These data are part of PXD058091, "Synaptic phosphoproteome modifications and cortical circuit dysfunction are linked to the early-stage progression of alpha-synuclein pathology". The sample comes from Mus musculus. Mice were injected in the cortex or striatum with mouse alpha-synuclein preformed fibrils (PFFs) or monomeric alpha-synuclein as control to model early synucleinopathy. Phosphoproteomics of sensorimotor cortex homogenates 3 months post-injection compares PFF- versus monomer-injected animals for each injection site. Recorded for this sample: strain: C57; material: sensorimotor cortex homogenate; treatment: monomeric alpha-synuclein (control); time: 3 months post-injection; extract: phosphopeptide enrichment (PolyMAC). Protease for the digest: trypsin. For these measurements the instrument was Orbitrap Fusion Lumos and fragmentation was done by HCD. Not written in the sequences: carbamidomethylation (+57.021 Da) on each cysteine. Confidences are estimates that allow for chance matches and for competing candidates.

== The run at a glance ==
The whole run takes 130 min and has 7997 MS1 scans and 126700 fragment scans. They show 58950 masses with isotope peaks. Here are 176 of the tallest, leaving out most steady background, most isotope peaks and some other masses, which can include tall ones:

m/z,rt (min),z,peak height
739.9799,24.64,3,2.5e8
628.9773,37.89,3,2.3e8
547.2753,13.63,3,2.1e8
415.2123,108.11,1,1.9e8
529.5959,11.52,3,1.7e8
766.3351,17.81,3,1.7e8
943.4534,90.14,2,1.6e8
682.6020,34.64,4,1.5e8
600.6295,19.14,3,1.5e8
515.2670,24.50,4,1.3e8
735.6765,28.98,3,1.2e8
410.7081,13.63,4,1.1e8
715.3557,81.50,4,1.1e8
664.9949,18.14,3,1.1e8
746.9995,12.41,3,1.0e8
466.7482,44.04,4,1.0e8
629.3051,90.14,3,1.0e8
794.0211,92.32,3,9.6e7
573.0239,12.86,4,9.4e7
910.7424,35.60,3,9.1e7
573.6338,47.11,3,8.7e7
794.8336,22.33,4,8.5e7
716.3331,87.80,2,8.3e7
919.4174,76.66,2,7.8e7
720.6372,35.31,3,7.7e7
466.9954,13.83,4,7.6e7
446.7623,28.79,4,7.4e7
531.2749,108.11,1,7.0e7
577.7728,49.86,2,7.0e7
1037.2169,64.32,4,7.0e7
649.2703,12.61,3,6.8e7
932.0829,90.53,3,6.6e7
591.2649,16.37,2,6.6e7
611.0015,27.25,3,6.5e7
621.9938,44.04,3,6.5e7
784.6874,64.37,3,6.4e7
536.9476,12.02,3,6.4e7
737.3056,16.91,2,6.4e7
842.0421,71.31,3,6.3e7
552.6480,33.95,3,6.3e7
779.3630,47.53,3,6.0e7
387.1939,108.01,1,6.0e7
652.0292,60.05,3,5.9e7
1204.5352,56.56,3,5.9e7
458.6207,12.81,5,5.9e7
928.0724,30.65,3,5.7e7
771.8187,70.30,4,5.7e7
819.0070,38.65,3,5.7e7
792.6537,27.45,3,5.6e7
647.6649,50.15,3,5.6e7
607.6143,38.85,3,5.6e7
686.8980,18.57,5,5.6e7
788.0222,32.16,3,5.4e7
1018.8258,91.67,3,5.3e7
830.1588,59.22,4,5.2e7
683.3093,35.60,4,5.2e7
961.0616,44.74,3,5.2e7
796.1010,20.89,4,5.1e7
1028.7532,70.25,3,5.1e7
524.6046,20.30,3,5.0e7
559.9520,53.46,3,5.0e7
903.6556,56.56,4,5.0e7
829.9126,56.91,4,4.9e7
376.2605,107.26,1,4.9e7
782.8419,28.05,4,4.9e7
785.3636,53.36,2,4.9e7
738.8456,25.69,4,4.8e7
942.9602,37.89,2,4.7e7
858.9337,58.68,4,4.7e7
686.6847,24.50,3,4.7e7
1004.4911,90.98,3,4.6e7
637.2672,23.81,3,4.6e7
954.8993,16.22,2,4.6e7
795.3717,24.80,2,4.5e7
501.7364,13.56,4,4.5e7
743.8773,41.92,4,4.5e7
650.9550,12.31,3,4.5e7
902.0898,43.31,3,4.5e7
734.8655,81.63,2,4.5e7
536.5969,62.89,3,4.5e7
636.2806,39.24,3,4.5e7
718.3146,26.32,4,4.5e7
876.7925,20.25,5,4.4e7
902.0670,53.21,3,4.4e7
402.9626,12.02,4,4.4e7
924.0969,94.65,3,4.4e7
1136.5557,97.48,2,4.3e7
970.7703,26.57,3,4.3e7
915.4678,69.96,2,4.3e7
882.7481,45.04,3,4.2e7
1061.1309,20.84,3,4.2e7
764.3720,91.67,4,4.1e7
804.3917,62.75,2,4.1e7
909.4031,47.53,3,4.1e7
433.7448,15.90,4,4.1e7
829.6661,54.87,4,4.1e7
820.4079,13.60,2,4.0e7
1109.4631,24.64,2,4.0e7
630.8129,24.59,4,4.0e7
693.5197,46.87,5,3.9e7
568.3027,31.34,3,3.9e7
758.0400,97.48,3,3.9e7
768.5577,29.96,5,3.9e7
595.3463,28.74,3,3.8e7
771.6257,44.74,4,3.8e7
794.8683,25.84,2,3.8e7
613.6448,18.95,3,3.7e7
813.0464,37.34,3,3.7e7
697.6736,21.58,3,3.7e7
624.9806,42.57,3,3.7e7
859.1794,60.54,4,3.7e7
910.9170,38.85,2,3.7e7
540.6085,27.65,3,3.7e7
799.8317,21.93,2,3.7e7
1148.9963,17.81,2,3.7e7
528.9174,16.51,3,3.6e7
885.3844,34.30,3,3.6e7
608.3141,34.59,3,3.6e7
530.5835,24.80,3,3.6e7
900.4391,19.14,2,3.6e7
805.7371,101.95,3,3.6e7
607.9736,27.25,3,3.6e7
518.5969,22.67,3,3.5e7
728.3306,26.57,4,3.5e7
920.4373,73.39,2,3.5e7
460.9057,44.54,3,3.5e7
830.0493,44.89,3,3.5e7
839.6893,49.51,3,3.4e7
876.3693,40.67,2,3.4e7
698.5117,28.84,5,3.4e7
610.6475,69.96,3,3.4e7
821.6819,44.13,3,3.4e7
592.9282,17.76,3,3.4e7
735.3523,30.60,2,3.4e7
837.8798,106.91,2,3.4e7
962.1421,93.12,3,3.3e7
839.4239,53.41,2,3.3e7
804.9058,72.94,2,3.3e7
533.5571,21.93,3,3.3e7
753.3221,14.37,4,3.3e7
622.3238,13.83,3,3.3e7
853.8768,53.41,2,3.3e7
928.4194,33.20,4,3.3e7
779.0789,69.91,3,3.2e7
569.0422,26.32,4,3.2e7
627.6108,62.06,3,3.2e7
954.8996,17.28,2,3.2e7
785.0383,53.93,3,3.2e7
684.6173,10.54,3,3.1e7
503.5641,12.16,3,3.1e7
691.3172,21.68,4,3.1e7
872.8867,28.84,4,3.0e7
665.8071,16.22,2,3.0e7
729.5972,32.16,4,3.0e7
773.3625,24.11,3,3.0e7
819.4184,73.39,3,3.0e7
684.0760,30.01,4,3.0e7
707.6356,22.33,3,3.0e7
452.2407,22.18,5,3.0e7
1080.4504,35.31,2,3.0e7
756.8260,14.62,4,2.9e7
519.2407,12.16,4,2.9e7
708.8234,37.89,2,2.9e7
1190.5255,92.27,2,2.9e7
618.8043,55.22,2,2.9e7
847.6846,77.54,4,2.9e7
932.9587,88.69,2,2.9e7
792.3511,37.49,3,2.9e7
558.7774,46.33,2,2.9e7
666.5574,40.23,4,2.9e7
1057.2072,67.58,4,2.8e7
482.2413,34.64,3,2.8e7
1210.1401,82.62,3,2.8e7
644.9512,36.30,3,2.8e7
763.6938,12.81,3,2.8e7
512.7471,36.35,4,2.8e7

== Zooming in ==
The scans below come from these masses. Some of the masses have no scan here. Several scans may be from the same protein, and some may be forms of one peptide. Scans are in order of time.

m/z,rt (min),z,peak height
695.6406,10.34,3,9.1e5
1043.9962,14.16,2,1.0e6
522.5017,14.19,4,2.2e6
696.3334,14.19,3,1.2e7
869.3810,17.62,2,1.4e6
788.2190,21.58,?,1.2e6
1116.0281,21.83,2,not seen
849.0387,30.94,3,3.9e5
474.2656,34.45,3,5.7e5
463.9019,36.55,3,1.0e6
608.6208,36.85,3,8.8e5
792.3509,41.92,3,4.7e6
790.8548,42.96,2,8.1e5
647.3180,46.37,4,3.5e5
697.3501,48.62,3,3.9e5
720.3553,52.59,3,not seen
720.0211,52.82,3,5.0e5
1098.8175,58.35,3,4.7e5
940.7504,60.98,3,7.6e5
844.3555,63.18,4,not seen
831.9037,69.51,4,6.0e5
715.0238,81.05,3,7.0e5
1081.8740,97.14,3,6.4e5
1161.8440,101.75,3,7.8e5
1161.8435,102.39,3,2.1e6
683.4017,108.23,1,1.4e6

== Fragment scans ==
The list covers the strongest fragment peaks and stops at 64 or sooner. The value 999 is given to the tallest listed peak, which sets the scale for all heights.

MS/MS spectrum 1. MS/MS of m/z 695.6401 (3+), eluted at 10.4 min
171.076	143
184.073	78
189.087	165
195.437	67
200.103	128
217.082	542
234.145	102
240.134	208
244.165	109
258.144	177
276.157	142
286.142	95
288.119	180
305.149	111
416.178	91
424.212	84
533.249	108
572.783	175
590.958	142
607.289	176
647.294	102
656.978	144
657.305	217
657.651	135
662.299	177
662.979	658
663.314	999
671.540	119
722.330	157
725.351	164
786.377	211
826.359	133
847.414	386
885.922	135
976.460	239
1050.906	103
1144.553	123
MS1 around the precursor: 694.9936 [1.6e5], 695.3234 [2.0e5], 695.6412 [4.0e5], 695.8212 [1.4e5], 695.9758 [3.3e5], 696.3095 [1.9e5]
Annotation:
276.157: y2
662.299: y5
847.414: y7
424.212: y7(2+)
976.460: y8
1144.553: y10
572.783: y10(2+)
217.082: b2
288.119: b3
416.178: b4
258.144: y2-H2O
607.289: y11-H3PO4(2+)
722.330: y13-H3PO4(2+)
786.377: y14-H3PO4(2+)
826.359: y14-H2O(2+)
885.922: y16-H3PO4(2+)
663.314: b13-H3PO4(2+)
189.087: a2
662.979: p-H3PO4(3+)
200.103: int AQ
Peptide call: TDAQKTES[Phospho]PAEGKEQEEK
Probability: 95%
Not ruled out: none in contention

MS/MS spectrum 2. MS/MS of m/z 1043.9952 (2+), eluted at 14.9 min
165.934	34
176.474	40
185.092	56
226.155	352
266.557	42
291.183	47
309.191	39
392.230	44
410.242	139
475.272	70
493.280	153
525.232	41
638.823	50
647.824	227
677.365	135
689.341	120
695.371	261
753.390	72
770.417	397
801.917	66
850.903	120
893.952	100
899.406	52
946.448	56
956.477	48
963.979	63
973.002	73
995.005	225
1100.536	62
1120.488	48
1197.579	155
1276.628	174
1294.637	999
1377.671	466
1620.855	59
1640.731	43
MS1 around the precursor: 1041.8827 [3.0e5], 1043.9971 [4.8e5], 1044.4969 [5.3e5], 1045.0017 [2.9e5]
Annotation:
770.417: y7
956.477: y9
1100.536: y11
1197.579: y12
1294.637: y13
647.824: y13(2+)
850.903: y16(2+)
753.390: y7-NH3
1276.628: y13-H2O
638.823: y13-H2O(2+)
1377.671: y14-H3PO4
689.341: y14-H3PO4(2+)
801.917: y16-H3PO4(2+)
893.952: y18-H3PO4(2+)
185.092: b2-H2O
695.371: b7-H3PO4
995.005: p-H3PO4(2+)
226.155: int PK
410.242: int PSPK
525.232: int PPGSGE
Peptide call: TTPSPKT[Phospho]PPGSGEPPKSGER
Probability: 90%
Not ruled out: none in contention

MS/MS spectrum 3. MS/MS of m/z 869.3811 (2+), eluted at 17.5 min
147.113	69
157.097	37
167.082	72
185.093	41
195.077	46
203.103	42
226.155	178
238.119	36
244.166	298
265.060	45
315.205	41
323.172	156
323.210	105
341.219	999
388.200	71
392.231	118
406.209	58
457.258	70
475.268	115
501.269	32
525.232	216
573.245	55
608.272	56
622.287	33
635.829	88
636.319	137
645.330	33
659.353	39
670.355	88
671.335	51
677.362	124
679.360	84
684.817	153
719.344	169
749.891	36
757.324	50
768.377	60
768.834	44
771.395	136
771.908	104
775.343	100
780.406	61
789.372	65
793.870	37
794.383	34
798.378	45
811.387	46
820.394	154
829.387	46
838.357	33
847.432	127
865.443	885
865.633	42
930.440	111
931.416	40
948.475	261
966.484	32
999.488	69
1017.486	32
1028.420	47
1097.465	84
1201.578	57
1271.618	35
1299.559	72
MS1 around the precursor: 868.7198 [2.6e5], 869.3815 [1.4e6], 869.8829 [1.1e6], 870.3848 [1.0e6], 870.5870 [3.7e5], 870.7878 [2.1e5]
Annotation:
147.113: y1
244.166: y2
341.219: y3
671.335: y7
865.443: y9
1271.618: y12
226.155: y2-H2O
323.210: y3-H2O
847.432: y9-H2O
948.475: y10-H3PO4
679.360: y14-H3PO4(2+)
719.344: y14-H2O(2+)
185.093: b2-H3PO4
265.060: b2-H2O
775.343: b7-H3PO4
1299.559: b13-H3PO4
820.394: p-H3PO4(2+)
525.232: int PPGSGE
Peptide call: TT[Phospho]PSPKT[Phospho]PPGSGEPPK
Probability: 55%
Not ruled out: TTPS[Phospho]PKT[Phospho]PPGSGEPPK, probability 20%; T[Phospho]TPSPKT[Phospho]PPGSGEPPK, probability 15%
These differ only in where the modification sits.

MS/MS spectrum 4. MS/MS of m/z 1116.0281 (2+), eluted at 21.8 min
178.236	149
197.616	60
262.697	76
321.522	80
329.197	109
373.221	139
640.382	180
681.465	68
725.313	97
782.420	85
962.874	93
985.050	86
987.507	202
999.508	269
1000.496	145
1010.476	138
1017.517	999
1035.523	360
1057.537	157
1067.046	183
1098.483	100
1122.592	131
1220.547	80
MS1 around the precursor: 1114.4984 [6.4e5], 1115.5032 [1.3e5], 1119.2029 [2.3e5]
Annotation:
373.221: y3
640.382: y6
1220.547: y11
1010.476: b9
1122.592: y11-H3PO4
987.507: y18-H3PO4(2+)
Peptide call: TGYETSKKDPSQTS[Phospho]PLGTPR isolated at M+1
Probability: 45%
Not ruled out: TGYETSKKDPS[Phospho]QTSPLGTPR isolated at M+1, probability 10%; TGYETSKKDPSQT[Phospho]SPLGTPR isolated at M+1, probability 5%; other, probability 40%
These differ only in where the modification sits.

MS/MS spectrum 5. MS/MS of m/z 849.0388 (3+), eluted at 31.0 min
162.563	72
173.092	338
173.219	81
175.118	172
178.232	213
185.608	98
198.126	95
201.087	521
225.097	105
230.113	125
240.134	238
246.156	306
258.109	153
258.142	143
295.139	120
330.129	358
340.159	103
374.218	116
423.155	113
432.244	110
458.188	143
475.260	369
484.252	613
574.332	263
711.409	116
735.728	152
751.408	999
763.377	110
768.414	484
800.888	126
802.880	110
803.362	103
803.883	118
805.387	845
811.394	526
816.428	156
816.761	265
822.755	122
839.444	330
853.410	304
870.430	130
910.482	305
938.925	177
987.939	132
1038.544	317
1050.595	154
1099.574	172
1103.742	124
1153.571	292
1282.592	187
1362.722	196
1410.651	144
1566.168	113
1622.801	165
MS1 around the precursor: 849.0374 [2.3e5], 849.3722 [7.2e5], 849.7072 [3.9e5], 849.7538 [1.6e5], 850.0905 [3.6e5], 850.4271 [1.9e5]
Annotation:
175.118: y1
246.156: y2
374.218: y3
475.260: y4
574.332: y5
768.414: y7
839.444: y8
910.482: y9
1038.544: y10
1153.571: y11
1282.592: y12
1410.651: y13
811.394: y15(2+)
201.087: b2
330.129: b3
458.188: b5
802.880: y15-NH3(2+)
938.925: y18-H3PO4(2+)
173.092: a2
230.113: int TQ
258.109: int QE
340.159: int PNQ
Peptide call: AEEAGIGDT[Phospho]PNQEDQAAGHVTQAR
Probability: 99%
Not ruled out: none in contention

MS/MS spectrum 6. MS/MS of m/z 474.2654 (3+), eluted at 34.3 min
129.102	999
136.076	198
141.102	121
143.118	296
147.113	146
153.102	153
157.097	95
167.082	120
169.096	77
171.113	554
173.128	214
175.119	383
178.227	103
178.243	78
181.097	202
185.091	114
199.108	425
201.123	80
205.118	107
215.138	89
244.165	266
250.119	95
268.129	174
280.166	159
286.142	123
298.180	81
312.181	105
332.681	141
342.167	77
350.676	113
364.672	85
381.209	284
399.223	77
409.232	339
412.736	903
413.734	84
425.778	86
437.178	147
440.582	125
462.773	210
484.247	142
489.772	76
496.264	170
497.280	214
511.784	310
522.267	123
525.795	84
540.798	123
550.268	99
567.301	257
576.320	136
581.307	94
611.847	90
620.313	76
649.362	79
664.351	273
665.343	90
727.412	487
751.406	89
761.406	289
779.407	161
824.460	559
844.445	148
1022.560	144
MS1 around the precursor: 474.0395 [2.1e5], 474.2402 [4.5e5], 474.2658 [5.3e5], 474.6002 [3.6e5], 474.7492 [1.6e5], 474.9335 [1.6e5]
Annotation:
147.113: y1
244.165: y2
727.412: y6
824.460: y7
412.736: y7(2+)
1022.560: y9
511.784: y9(2+)
611.847: y11(2+)
440.582: y12(3+)
199.108: b2
286.142: b3
399.223: b4
129.102: y1-H2O
181.097: b2-H2O
268.129: b3-H2O
381.209: b4-H2O
171.113: a2
484.247: int PTRE
581.307: int PPTRE
Peptide call: TPSLPTPPTREPK
Probability: 99%
Not ruled out: none in contention

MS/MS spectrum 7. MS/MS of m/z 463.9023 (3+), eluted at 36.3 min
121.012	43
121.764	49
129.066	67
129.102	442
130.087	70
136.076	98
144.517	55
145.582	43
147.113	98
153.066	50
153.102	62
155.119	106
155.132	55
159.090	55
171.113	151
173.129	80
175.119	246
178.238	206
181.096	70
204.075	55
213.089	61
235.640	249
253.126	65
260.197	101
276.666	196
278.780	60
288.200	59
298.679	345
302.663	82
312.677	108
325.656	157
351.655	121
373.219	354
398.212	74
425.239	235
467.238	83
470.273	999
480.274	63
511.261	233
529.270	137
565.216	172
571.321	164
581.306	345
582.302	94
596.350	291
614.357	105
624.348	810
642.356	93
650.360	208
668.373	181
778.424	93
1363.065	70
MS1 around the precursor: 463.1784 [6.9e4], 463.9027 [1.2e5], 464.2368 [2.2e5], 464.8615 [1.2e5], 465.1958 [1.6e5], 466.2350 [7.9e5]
Annotation:
175.119: y1
373.219: y3
470.273: y4
235.640: y4(2+)
571.321: y5
668.373: y6
650.360: y6-H2O
511.261: b5-H3PO4
624.348: b6-H3PO4
312.677: b6-H3PO4(2+)
Peptide call: SRTPS[Phospho]LPTPPTR
Probability: 40%
Not ruled out: SRT[Phospho]PSLPTPPTR, probability 30%; S[Phospho]RTPSLPTPPTR, probability 25%
These differ only in where the modification sits.

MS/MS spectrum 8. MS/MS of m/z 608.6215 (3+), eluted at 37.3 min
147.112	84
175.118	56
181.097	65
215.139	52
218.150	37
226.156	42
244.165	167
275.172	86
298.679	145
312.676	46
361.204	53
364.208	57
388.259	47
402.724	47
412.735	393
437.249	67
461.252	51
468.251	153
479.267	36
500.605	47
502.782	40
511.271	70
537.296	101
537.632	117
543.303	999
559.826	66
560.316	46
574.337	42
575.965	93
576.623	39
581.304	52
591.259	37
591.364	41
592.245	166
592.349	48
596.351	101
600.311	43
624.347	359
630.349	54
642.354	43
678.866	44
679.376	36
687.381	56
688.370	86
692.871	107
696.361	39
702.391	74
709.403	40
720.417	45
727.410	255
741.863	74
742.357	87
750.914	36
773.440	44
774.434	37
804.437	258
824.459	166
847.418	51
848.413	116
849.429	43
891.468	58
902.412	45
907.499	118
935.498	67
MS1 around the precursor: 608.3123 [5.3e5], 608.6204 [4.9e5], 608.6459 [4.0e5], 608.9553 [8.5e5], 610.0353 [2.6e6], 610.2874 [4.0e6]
Against scan 6, this peptide measures about 403.07 Da heavier. Recurring here: that scan's y1, y2, y6, y7 and y7(2+).
Annotation:
147.112: y1
244.165: y2
630.349: y5
727.410: y6
364.208: y6(2+)
824.459: y7
412.735: y7(2+)
226.156: y2-H2O
709.403: y6-H2O
907.499: y8-H3PO4
502.782: y9-H3PO4(2+)
742.357: y13-NH3(2+)
624.347: b6-H3PO4
312.676: b6-H3PO4(2+)
361.204: b7-H3PO4(2+)
902.412: b8-H3PO4
741.863: b13-H3PO4(2+)
575.965: p-H3PO4(3+)
581.304: int PPTRE
Peptide call: S[Phospho]RTPSLPT[Phospho]PPTREPK
Probability: 50%
Not ruled out: SRTPS[Phospho]LPT[Phospho]PPTREPK, probability 30%; SRT[Phospho]PSLPT[Phospho]PPTREPK, probability 15%
These differ only in where the modification sits.

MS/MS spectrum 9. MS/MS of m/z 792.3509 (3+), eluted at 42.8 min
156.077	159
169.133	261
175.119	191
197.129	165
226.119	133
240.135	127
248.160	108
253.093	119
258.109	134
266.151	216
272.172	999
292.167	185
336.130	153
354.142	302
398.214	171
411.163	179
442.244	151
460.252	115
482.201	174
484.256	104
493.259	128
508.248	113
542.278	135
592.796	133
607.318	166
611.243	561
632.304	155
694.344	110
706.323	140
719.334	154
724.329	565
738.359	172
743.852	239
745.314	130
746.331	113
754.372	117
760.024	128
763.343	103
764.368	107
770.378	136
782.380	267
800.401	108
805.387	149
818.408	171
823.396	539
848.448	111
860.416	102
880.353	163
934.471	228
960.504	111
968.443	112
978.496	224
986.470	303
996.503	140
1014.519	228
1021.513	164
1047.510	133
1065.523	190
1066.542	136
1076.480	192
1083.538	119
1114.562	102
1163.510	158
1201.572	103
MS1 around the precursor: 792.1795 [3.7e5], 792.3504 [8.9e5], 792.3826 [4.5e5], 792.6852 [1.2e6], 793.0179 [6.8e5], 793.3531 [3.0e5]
Annotation:
175.119: y1
272.172: y2
460.252: y4
632.304: y6
719.334: y7
818.408: y8
1014.519: y10
354.142: b3
411.163: b4
482.201: b5
611.243: b6
724.329: b7
823.396: b8
442.244: y4-H2O
1083.538: y11-H3PO4
1163.510: y11-H2O
542.278: y11-H3PO4(2+)
336.130: b3-H2O
706.323: b7-H2O
805.387: b8-H2O
169.133: int PV-CO
197.129: int PV
253.093: int DH
258.109: int GAE
Peptide call: TDHGAEIVY[Phospho]KS[Phospho]PVVSGDTSPR
Probability: 40%
Not ruled out: TDHGAEIVYKSPVVS[Phospho]GDTS[Phospho]PR, probability 30%; TDHGAEIVYKS[Phospho]PVVS[Phospho]GDTSPR, probability 25%
These differ only in where the modification sits.

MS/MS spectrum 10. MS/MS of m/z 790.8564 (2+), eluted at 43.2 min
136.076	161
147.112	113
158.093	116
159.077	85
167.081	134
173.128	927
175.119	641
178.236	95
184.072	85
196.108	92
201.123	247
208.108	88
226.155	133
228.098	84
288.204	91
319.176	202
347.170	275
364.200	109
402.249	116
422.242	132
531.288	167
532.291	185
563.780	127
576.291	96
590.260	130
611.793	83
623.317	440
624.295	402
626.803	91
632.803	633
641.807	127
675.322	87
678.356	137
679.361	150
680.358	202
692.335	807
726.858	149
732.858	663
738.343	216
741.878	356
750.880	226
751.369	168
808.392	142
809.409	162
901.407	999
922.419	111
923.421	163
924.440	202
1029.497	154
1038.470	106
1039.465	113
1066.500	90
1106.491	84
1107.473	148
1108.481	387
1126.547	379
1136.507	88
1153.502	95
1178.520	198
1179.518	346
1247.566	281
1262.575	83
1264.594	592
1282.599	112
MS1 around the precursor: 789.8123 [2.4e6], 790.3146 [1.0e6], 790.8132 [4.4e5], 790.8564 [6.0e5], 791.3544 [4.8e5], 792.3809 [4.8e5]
Annotation:
175.119: y1
347.170: y3
623.317: y5
738.343: y6
901.407: y7
1029.497: y8
1126.547: y9
563.780: y9(2+)
201.123: b2
158.093: y1-NH3
1282.599: y11-H3PO4
641.807: y11-H3PO4(2+)
173.128: a2
136.076: immonium Y
Peptide call: SISS[Phospho]PKYDYLGDR
Probability: 85%
Not ruled out: SIS[Phospho]SPKYDYLGDR, probability 10%
These differ only in where the modification sits.

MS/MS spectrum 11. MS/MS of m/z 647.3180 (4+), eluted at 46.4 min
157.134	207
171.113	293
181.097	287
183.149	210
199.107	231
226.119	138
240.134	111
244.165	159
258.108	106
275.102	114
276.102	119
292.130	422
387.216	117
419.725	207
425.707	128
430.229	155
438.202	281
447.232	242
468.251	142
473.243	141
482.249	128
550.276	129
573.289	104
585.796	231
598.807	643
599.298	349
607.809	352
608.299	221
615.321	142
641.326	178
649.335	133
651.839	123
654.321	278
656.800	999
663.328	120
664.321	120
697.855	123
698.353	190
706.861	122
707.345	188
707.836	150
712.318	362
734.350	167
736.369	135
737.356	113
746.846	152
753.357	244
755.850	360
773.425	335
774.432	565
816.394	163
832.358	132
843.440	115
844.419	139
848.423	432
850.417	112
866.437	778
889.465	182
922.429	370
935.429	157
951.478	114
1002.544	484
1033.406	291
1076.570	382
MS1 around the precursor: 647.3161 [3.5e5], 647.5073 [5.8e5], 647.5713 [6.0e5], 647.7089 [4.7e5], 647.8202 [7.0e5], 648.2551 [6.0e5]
Annotation:
447.232: y4
773.425: y7
387.216: y7(2+)
656.800: y12(2+)
438.202: y12(3+)
755.850: y14(2+)
753.357: b7
866.437: b8
482.249: b9(2+)
1076.570: b10
607.809: y12-H3PO4(2+)
706.861: y14-H3PO4(2+)
746.846: y14-H2O(2+)
848.423: b8-H2O
473.243: b9-H2O(2+)
157.134: a2
Peptide call: ALEQSHSLPLPTPSSTS[Phospho]PTKGNTR
Probability: 35%
Not ruled out: ALEQSHSLPLPTPSS[Phospho]TSPTKGNTR, probability 25%; ALEQSHSLPLPTPS[Phospho]STSPTKGNTR, probability 20%; ALEQSHSLPLPTPSST[Phospho]SPTKGNTR, probability 10%
These differ only in where the modification sits.

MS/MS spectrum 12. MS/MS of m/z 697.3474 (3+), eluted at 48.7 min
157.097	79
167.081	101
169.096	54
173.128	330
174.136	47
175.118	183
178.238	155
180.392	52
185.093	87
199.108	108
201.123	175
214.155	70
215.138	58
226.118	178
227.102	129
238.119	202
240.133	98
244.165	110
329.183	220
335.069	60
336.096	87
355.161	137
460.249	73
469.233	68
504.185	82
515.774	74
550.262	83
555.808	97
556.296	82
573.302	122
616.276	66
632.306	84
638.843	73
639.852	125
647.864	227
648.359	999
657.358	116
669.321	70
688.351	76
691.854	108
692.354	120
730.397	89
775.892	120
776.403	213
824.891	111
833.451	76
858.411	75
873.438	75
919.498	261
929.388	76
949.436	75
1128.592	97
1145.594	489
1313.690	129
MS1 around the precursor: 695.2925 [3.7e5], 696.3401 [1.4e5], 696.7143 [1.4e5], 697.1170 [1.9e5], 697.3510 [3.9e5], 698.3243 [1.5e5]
Annotation:
919.498: y8
460.249: y8(2+)
1145.594: y10
573.302: y10(2+)
1313.690: y12
824.891: y15(2+)
201.123: b2
329.183: b3
515.774: y9-H2O(2+)
691.854: y13-H3PO4(2+)
775.892: y15-H3PO4(2+)
173.128: a2
336.096: int PAS[Phospho]
504.185: int PAS[Phospho]PA
692.354: y13-H3PO4(2+)+i
Peptide call: SLQLPAS[Phospho]PAPEPSTRPAYK
Probability: 90%
Not ruled out: none in contention

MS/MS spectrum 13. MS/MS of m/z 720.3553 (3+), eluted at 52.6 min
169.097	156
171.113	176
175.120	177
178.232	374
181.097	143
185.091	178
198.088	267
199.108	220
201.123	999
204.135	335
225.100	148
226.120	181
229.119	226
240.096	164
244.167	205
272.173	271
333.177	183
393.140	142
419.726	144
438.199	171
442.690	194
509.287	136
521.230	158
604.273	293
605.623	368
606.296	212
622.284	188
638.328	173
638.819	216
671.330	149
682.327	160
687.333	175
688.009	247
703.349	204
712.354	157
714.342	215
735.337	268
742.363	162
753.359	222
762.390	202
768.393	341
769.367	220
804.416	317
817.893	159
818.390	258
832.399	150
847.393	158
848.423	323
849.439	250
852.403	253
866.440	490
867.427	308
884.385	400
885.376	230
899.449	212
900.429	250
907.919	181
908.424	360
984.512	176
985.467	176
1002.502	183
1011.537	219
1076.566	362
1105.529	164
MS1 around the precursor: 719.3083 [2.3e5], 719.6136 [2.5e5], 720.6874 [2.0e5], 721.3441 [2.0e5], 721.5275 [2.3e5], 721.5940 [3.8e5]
Annotation: nothing assigned
Peptide call: no reliable match

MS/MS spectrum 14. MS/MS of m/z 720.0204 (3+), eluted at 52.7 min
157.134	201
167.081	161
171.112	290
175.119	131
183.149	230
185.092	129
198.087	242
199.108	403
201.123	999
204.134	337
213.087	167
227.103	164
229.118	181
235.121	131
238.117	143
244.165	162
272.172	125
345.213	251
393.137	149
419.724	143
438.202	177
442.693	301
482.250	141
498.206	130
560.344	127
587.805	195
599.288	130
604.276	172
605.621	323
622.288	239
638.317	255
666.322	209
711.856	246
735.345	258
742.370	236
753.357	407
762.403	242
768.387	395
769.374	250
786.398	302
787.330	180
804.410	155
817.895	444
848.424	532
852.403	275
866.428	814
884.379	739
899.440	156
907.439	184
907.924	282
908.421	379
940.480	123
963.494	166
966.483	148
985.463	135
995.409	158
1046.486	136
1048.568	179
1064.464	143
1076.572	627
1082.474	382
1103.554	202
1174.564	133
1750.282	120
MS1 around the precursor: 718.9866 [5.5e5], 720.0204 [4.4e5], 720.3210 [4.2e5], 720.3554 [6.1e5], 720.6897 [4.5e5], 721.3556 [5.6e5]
Annotation:
345.213: y3
787.330: y7
884.379: y8
442.693: y8(2+)
1082.474: y10
666.322: b6
753.357: b7
866.428: b8
963.494: b9
482.250: b9(2+)
1076.572: b10
907.439: b17(2+)
786.398: y8-H3PO4
1064.464: y10-H2O
735.345: b7-H2O
848.424: b8-H2O
157.134: a2
Peptide call: ALEQSHSLPLPTPSSTS[Phospho]PTK
Probability: 60%
Not ruled out: ALEQSHSLPLPTPSST[Phospho]SPTK, probability 10%; ALEQSHSLPLPTPSS[Phospho]TSPTK, probability 10%; other, probability 20%
These differ only in where the modification sits.

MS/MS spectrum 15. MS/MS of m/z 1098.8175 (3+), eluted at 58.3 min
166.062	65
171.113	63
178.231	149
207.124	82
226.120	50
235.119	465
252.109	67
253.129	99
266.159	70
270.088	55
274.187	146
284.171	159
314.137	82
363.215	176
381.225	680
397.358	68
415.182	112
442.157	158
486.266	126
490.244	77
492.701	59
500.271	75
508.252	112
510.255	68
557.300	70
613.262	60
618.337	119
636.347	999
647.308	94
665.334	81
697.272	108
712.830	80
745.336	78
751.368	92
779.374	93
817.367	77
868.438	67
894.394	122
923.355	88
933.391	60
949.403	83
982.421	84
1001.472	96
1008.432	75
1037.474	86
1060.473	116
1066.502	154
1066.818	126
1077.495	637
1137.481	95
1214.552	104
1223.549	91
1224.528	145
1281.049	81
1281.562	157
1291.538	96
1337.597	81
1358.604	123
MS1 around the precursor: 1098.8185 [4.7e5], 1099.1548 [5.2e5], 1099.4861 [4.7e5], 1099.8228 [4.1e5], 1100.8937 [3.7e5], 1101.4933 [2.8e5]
Annotation:
284.171: y2
381.225: y3
636.347: y6
751.368: y7
1077.495: y10
1214.552: y11
1358.604: y13
415.182: b4
665.334: b6
779.374: b7
894.394: b8
1008.432: b9
266.159: y2-H2O
363.215: y3-H2O
618.337: y6-H2O
1060.473: y10-NH3
510.255: b5-H2O
647.308: b6-H2O
1137.481: b10-H2O
1224.528: b11-H3PO4
1337.597: b12-H3PO4
712.830: b13-H3PO4(2+)
1223.549: b23-H3PO4(2+)
1281.049: b24-H3PO4(2+)
171.113: a2
207.124: int HP-CO
235.119: int HP
252.109: int HN
314.137: int PSE
442.157: int PNDD
490.244: int PSAPH
1281.562: b24-H3PO4(2+)+i
Peptide call: TPSELHNDNFS[Phospho]LSTIAEGSHPNDDPSAPHK
Probability: 60%
Not ruled out: TPSELHNDNFSLS[Phospho]TIAEGSHPNDDPSAPHK, probability 25%; TPSELHNDNFSLST[Phospho]IAEGSHPNDDPSAPHK, probability 10%
These differ only in where the modification sits.

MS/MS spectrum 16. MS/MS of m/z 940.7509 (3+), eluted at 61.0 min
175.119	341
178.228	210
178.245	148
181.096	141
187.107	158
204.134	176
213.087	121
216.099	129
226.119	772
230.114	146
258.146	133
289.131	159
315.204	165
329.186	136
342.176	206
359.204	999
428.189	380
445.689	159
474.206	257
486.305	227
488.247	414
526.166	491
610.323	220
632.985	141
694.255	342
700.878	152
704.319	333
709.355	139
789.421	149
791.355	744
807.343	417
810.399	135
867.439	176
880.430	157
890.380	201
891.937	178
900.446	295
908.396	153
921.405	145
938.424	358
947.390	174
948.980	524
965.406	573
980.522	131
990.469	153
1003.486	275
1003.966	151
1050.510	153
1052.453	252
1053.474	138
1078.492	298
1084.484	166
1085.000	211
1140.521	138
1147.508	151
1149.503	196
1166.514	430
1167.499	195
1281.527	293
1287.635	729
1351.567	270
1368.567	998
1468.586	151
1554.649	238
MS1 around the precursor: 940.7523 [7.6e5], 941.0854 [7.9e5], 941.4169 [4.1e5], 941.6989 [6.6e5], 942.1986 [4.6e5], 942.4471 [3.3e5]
Annotation:
175.119: y1
359.204: y3
488.247: y4
704.319: y6
791.355: y7
938.424: y8
1052.453: y9
1166.514: y10
1281.527: y11
1368.567: y12
1554.649: y14
526.166: b4
694.255: b6
807.343: b7
908.396: b8
965.406: b9
1078.492: b10
342.176: y3-NH3
921.405: y8-NH3
428.189: b4-H3PO4
709.355: b7-H3PO4
810.399: b8-H3PO4
890.380: b8-H2O
445.689: b8-H2O(2+)
867.439: b9-H3PO4
947.390: b9-H2O
474.206: b9-H2O(2+)
980.522: b10-H3PO4
1147.508: b11-H2O
1053.474: b21-H3PO4(2+)
187.107: int SV
213.087: int DP
258.146: int GLS
Peptide call: RS[Phospho]SDPALTGLSTSVSDNNFSSEEPSR
Probability: 50%
Not ruled out: RSS[Phospho]DPALTGLSTSVSDNNFSSEEPSR, probability 45%
These differ only in where the modification sits.

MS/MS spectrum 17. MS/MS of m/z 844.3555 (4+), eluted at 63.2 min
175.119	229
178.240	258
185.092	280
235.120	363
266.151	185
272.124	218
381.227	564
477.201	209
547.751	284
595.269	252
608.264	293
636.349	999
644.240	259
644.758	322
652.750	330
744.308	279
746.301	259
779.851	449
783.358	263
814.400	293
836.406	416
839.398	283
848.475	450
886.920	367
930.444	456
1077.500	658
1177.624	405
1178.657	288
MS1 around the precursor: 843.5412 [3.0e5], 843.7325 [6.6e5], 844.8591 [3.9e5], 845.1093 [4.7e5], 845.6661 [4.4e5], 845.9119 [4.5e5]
Annotation:
381.227: y3
636.349: y6
1077.500: y10
779.851: y15(2+)
886.920: y17(2+)
930.444: y18(2+)
652.750: b11-H3PO4(2+)
185.092: int PS
235.120: int HP
Peptide call: T[Phospho]PS[Phospho]ELHNDNFSLSTIAEGSHPNDDPSAPHK
Probability: 55%
Not ruled out: T[Phospho]PSELHNDNFS[Phospho]LSTIAEGSHPNDDPSAPHK, probability 25%; TPS[Phospho]ELHNDNFS[Phospho]LSTIAEGSHPNDDPSAPHK, probability 5%
These differ only in where the modification sits.

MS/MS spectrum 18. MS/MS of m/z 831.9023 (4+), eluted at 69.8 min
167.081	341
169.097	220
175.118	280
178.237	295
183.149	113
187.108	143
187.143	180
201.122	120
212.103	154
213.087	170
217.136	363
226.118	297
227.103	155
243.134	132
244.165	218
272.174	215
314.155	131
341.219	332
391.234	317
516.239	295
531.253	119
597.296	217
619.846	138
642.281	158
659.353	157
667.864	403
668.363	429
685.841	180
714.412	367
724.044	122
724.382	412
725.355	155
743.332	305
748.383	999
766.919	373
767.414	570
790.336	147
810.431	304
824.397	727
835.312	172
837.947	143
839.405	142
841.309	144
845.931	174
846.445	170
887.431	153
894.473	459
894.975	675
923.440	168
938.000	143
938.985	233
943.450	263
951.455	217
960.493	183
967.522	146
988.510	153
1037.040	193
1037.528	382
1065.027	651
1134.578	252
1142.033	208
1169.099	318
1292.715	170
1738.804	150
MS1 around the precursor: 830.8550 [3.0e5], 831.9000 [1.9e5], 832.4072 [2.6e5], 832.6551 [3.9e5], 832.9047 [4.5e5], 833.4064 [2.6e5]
Annotation:
175.118: y1
272.174: y2
667.864: y12(2+)
766.919: y14(2+)
810.431: y15(2+)
845.931: y16(2+)
894.473: y17(2+)
938.000: y18(2+)
988.510: y19(2+)
659.353: y19(3+)
1037.040: y20(2+)
724.044: y21(3+)
314.155: b3-H2O
217.136: a2
668.363: y12(2+)+i
767.414: y14(2+)+i
894.975: y17(2+)+i
Peptide call: MLSVQCATPS[Phospho]PPTSPASPTPPVNPLSSDRPR
Probability: 40%
Not ruled out: MLSVQCAT[Phospho]PSPPTSPASPTPPVNPLSSDRPR, probability 25%; MLS[Phospho]VQCATPSPPTSPASPTPPVNPLSSDRPR, probability 25%
These differ only in where the modification sits.

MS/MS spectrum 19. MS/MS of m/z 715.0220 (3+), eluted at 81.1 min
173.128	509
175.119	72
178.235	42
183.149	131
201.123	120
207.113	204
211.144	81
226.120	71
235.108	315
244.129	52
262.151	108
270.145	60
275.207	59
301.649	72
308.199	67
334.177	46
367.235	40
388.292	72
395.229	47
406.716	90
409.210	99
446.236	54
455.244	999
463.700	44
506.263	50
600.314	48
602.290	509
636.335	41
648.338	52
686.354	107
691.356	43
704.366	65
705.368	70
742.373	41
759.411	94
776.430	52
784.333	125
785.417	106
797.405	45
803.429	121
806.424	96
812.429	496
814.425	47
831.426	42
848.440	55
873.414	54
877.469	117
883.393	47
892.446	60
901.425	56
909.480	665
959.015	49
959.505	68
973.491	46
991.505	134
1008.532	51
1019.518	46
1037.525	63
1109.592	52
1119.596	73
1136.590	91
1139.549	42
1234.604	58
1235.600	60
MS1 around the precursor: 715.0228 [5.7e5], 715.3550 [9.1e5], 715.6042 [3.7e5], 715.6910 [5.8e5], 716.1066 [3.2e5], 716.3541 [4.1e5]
Annotation:
175.119: y1
262.151: y2
602.290: y5
301.649: y5(2+)
812.429: y7
406.716: y7(2+)
909.480: y8
455.244: y8(2+)
1109.592: y10
235.108: b2
334.177: b3
892.446: y8-NH3
446.236: y8-H2O(2+)
742.373: b7-H3PO4
1037.525: b10-H3PO4
1136.590: b11-H3PO4
207.113: a2
173.128: int TV-CO
183.149: int PL-CO
201.123: int TV
211.144: int PL
308.199: int PPL
395.229: int PPTV
648.338: int PPLPNE
Peptide call: AYVPLES[Phospho]PPTVPPLPNESR
Probability: 99%
Not ruled out: none in contention

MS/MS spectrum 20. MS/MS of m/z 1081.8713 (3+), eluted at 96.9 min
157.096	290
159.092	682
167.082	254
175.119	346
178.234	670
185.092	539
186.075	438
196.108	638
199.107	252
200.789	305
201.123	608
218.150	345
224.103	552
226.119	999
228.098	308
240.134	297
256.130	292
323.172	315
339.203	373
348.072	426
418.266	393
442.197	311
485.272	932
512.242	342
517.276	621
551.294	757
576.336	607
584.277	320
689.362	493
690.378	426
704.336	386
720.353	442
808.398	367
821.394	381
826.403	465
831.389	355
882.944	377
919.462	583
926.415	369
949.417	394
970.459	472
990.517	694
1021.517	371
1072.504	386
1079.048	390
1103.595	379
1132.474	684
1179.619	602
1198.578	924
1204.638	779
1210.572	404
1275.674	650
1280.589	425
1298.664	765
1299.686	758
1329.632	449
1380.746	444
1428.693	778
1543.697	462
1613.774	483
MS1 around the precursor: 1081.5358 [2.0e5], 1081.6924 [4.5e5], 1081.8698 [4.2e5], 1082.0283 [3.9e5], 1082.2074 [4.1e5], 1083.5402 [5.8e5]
Annotation:
218.150: y2
418.266: y4
576.336: y6
919.462: y9
990.517: y10
1103.595: y11
1204.638: y12
1275.674: y13
551.294: b5
826.403: b8
970.459: b10
1198.578: b12
1329.632: b13
1428.693: b14
1543.697: b15
201.123: y2-NH3
1072.504: y21-NH3(2+)
808.398: b8-H2O
339.203: int PQL
Peptide call: HLSNVSSTGSIDMVDSPQLATLADEVSASLAK
Probability: 90%
Not ruled out: none in contention

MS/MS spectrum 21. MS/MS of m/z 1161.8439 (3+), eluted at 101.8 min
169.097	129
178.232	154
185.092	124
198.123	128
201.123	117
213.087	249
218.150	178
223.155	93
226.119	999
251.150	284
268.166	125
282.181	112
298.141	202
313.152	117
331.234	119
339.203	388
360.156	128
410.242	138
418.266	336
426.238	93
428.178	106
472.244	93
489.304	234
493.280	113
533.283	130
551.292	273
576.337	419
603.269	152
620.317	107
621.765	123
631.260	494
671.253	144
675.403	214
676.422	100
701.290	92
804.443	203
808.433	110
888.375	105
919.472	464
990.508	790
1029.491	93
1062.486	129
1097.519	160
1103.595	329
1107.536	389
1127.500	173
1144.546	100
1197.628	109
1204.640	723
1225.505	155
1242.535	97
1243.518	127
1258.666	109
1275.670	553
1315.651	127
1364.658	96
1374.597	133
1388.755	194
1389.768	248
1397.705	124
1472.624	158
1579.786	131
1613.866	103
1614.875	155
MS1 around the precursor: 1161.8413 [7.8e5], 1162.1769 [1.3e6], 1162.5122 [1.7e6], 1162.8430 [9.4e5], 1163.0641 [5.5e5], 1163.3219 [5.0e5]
Annotation:
218.150: y2
331.234: y3
418.266: y4
489.304: y5
576.337: y6
675.403: y7
804.443: y8
919.472: y9
990.508: y10
1103.595: y11
1204.640: y12
1275.670: y13
1388.755: y14
1613.866: y16
251.150: b2
631.260: b5
201.123: y2-NH3
1374.597: y26-H2O(2+)
533.283: b5-H3PO4
620.317: b6-H3PO4
223.155: a2
603.269: a5
198.123: int PQ-CO
226.119: int PQ
339.203: int PQL
360.156: int IDM
410.242: int PQLA
1389.768: y14+i
1614.875: y16+i
Peptide call: HLS[Phospho]NVSSTGS[Phospho]IDMVDS[Phospho]PQLATLADEVSASLAK
Probability: 25%
Not ruled out: HLS[Phospho]NVSS[Phospho]TGSIDMVDS[Phospho]PQLATLADEVSASLAK, probability 20%; HLS[Phospho]NVSST[Phospho]GSIDMVDS[Phospho]PQLATLADEVSASLAK, probability 10%; HLS[Phospho]NVSS[Phospho]TGS[Phospho]IDMVDSPQLATLADEVSASLAK, probability 5%; other, probability 40%
These differ only in where the modification sits.

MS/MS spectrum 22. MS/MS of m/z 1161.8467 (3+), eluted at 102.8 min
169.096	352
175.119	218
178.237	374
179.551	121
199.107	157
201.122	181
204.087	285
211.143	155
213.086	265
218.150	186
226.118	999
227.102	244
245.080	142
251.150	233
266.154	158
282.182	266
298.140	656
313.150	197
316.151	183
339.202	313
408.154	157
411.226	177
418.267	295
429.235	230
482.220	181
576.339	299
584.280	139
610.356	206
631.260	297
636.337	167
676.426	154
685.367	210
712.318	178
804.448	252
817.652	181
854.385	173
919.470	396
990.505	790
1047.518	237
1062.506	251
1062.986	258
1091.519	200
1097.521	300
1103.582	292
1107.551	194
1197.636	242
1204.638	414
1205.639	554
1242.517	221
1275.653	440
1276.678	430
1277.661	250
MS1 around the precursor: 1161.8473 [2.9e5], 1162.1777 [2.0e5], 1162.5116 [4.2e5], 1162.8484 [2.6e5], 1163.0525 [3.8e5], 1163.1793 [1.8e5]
Annotation:
218.150: y2
418.267: y4
576.339: y6
804.448: y8
919.470: y9
990.505: y10
1103.582: y11
1204.638: y12
251.150: b2
631.260: b5
201.122: y2-NH3
298.140: int EVS-H2O
316.151: int EVS
339.202: int PQL
1205.639: y12+i
Peptide call: HLS[Phospho]NVSSTGS[Phospho]IDMVDS[Phospho]PQLATLADEVSASLAK
Probability: 20%
Not ruled out: HLS[Phospho]NVSS[Phospho]TGSIDMVDS[Phospho]PQLATLADEVSASLAK, probability 15%; HLS[Phospho]NVS[Phospho]STGSIDMVDS[Phospho]PQLATLADEVSASLAK, probability 15%; HLS[Phospho]NVSST[Phospho]GSIDMVDS[Phospho]PQLATLADEVSASLAK, probability 10%; other, probability 40%
These differ only in where the modification sits.

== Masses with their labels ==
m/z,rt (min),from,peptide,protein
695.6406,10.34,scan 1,TDAQKTES[Phospho]PAEGKEQEEK,Matr3
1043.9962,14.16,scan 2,TTPSPKT[Phospho]PPGSGEPPKSGER,Mapt
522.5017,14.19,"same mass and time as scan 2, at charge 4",TTPSPKT[Phospho]PPGSGEPPKSGER,Mapt
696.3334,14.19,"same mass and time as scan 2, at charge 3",TTPSPKT[Phospho]PPGSGEPPKSGER,Mapt
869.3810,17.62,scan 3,TT[Phospho]PSPKT[Phospho]PPGSGEPPK (site uncertain),Mapt
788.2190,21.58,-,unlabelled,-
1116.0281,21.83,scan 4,TGYETSKKDPSQTS[Phospho]PLGTPR isolated at M+1 (only a guess),"Plekha6, if the peptide is right"
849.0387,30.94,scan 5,AEEAGIGDT[Phospho]PNQEDQAAGHVTQAR,a variant or close relative of Mapt
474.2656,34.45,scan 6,TPSLPTPPTREPK,Mapt
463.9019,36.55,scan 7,SRTPS[Phospho]LPTPPTR (site uncertain),Mapt
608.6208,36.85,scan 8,S[Phospho]RTPSLPT[Phospho]PPTREPK (site uncertain),Mapt
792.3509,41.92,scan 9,TDHGAEIVY[Phospho]KS[Phospho]PVVSGDTSPR (site uncertain),Mapt
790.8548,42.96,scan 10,SISS[Phospho]PKYDYLGDR (site uncertain),Plekha6
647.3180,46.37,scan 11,ALEQSHSLPLPTPSSTS[Phospho]PTKGNTR (site uncertain),Mcf2l
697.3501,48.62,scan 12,SLQLPAS[Phospho]PAPEPSTRPAYK,Plekha6
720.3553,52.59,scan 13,unlabelled,-
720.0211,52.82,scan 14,ALEQSHSLPLPTPSSTS[Phospho]PTK (site uncertain),Mcf2l
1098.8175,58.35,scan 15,TPSELHNDNFS[Phospho]LSTIAEGSHPNDDPSAPHK (site uncertain),Cspg5
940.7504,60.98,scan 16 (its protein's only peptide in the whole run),RS[Phospho]SDPALTGLSTSVSDNNFSSEEPSR (site uncertain),Pard3 (rests on one peptide)
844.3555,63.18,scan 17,T[Phospho]PS[Phospho]ELHNDNFSLSTIAEGSHPNDDPSAPHK (site uncertain),Cspg5
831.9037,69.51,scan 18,MLSVQCATPS[Phospho]PPTSPASPTPPVNPLSSDRPR (site uncertain),Plekha6
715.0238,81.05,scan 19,AYVPLES[Phospho]PPTVPPLPNESR,Plekha6
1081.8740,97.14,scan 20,HLSNVSSTGSIDMVDSPQLATLADEVSASLAK,Mapt
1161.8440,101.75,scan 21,HLS[Phospho]NVSSTGS[Phospho]IDMVDS[Phospho]PQLATLADEVSASLAK (only a guess),"Mapt, if the peptide is right"
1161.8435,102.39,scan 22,HLS[Phospho]NVSSTGS[Phospho]IDMVDS[Phospho]PQLATLADEVSASLAK (only a guess),"Mapt, if the peptide is right"
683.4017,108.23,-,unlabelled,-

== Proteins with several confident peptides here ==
- Scans 2, 3, 5, 6, 7, 8, 9 and 20: 8 peptides of Microtubule-associated protein tau (Mapt, P10637) or of its close relatives. Scans 21 and 22 may belong here too.
- Scans 10, 12, 18 and 19: 4 peptides of Pleckstrin homology domain-containing family A member 6 (Plekha6, Q7TQG1). These scans cover residues 503-515, 810-828, 967-985 and 1133-1163 of its 1173 residues. Scan 4 may belong here too.
- Scans 11 and 14: 2 peptides of Guanine nucleotide exchange factor DBS (Mcf2l, E9PXE2). These scans cover residues 930-953 of its 1175 residues.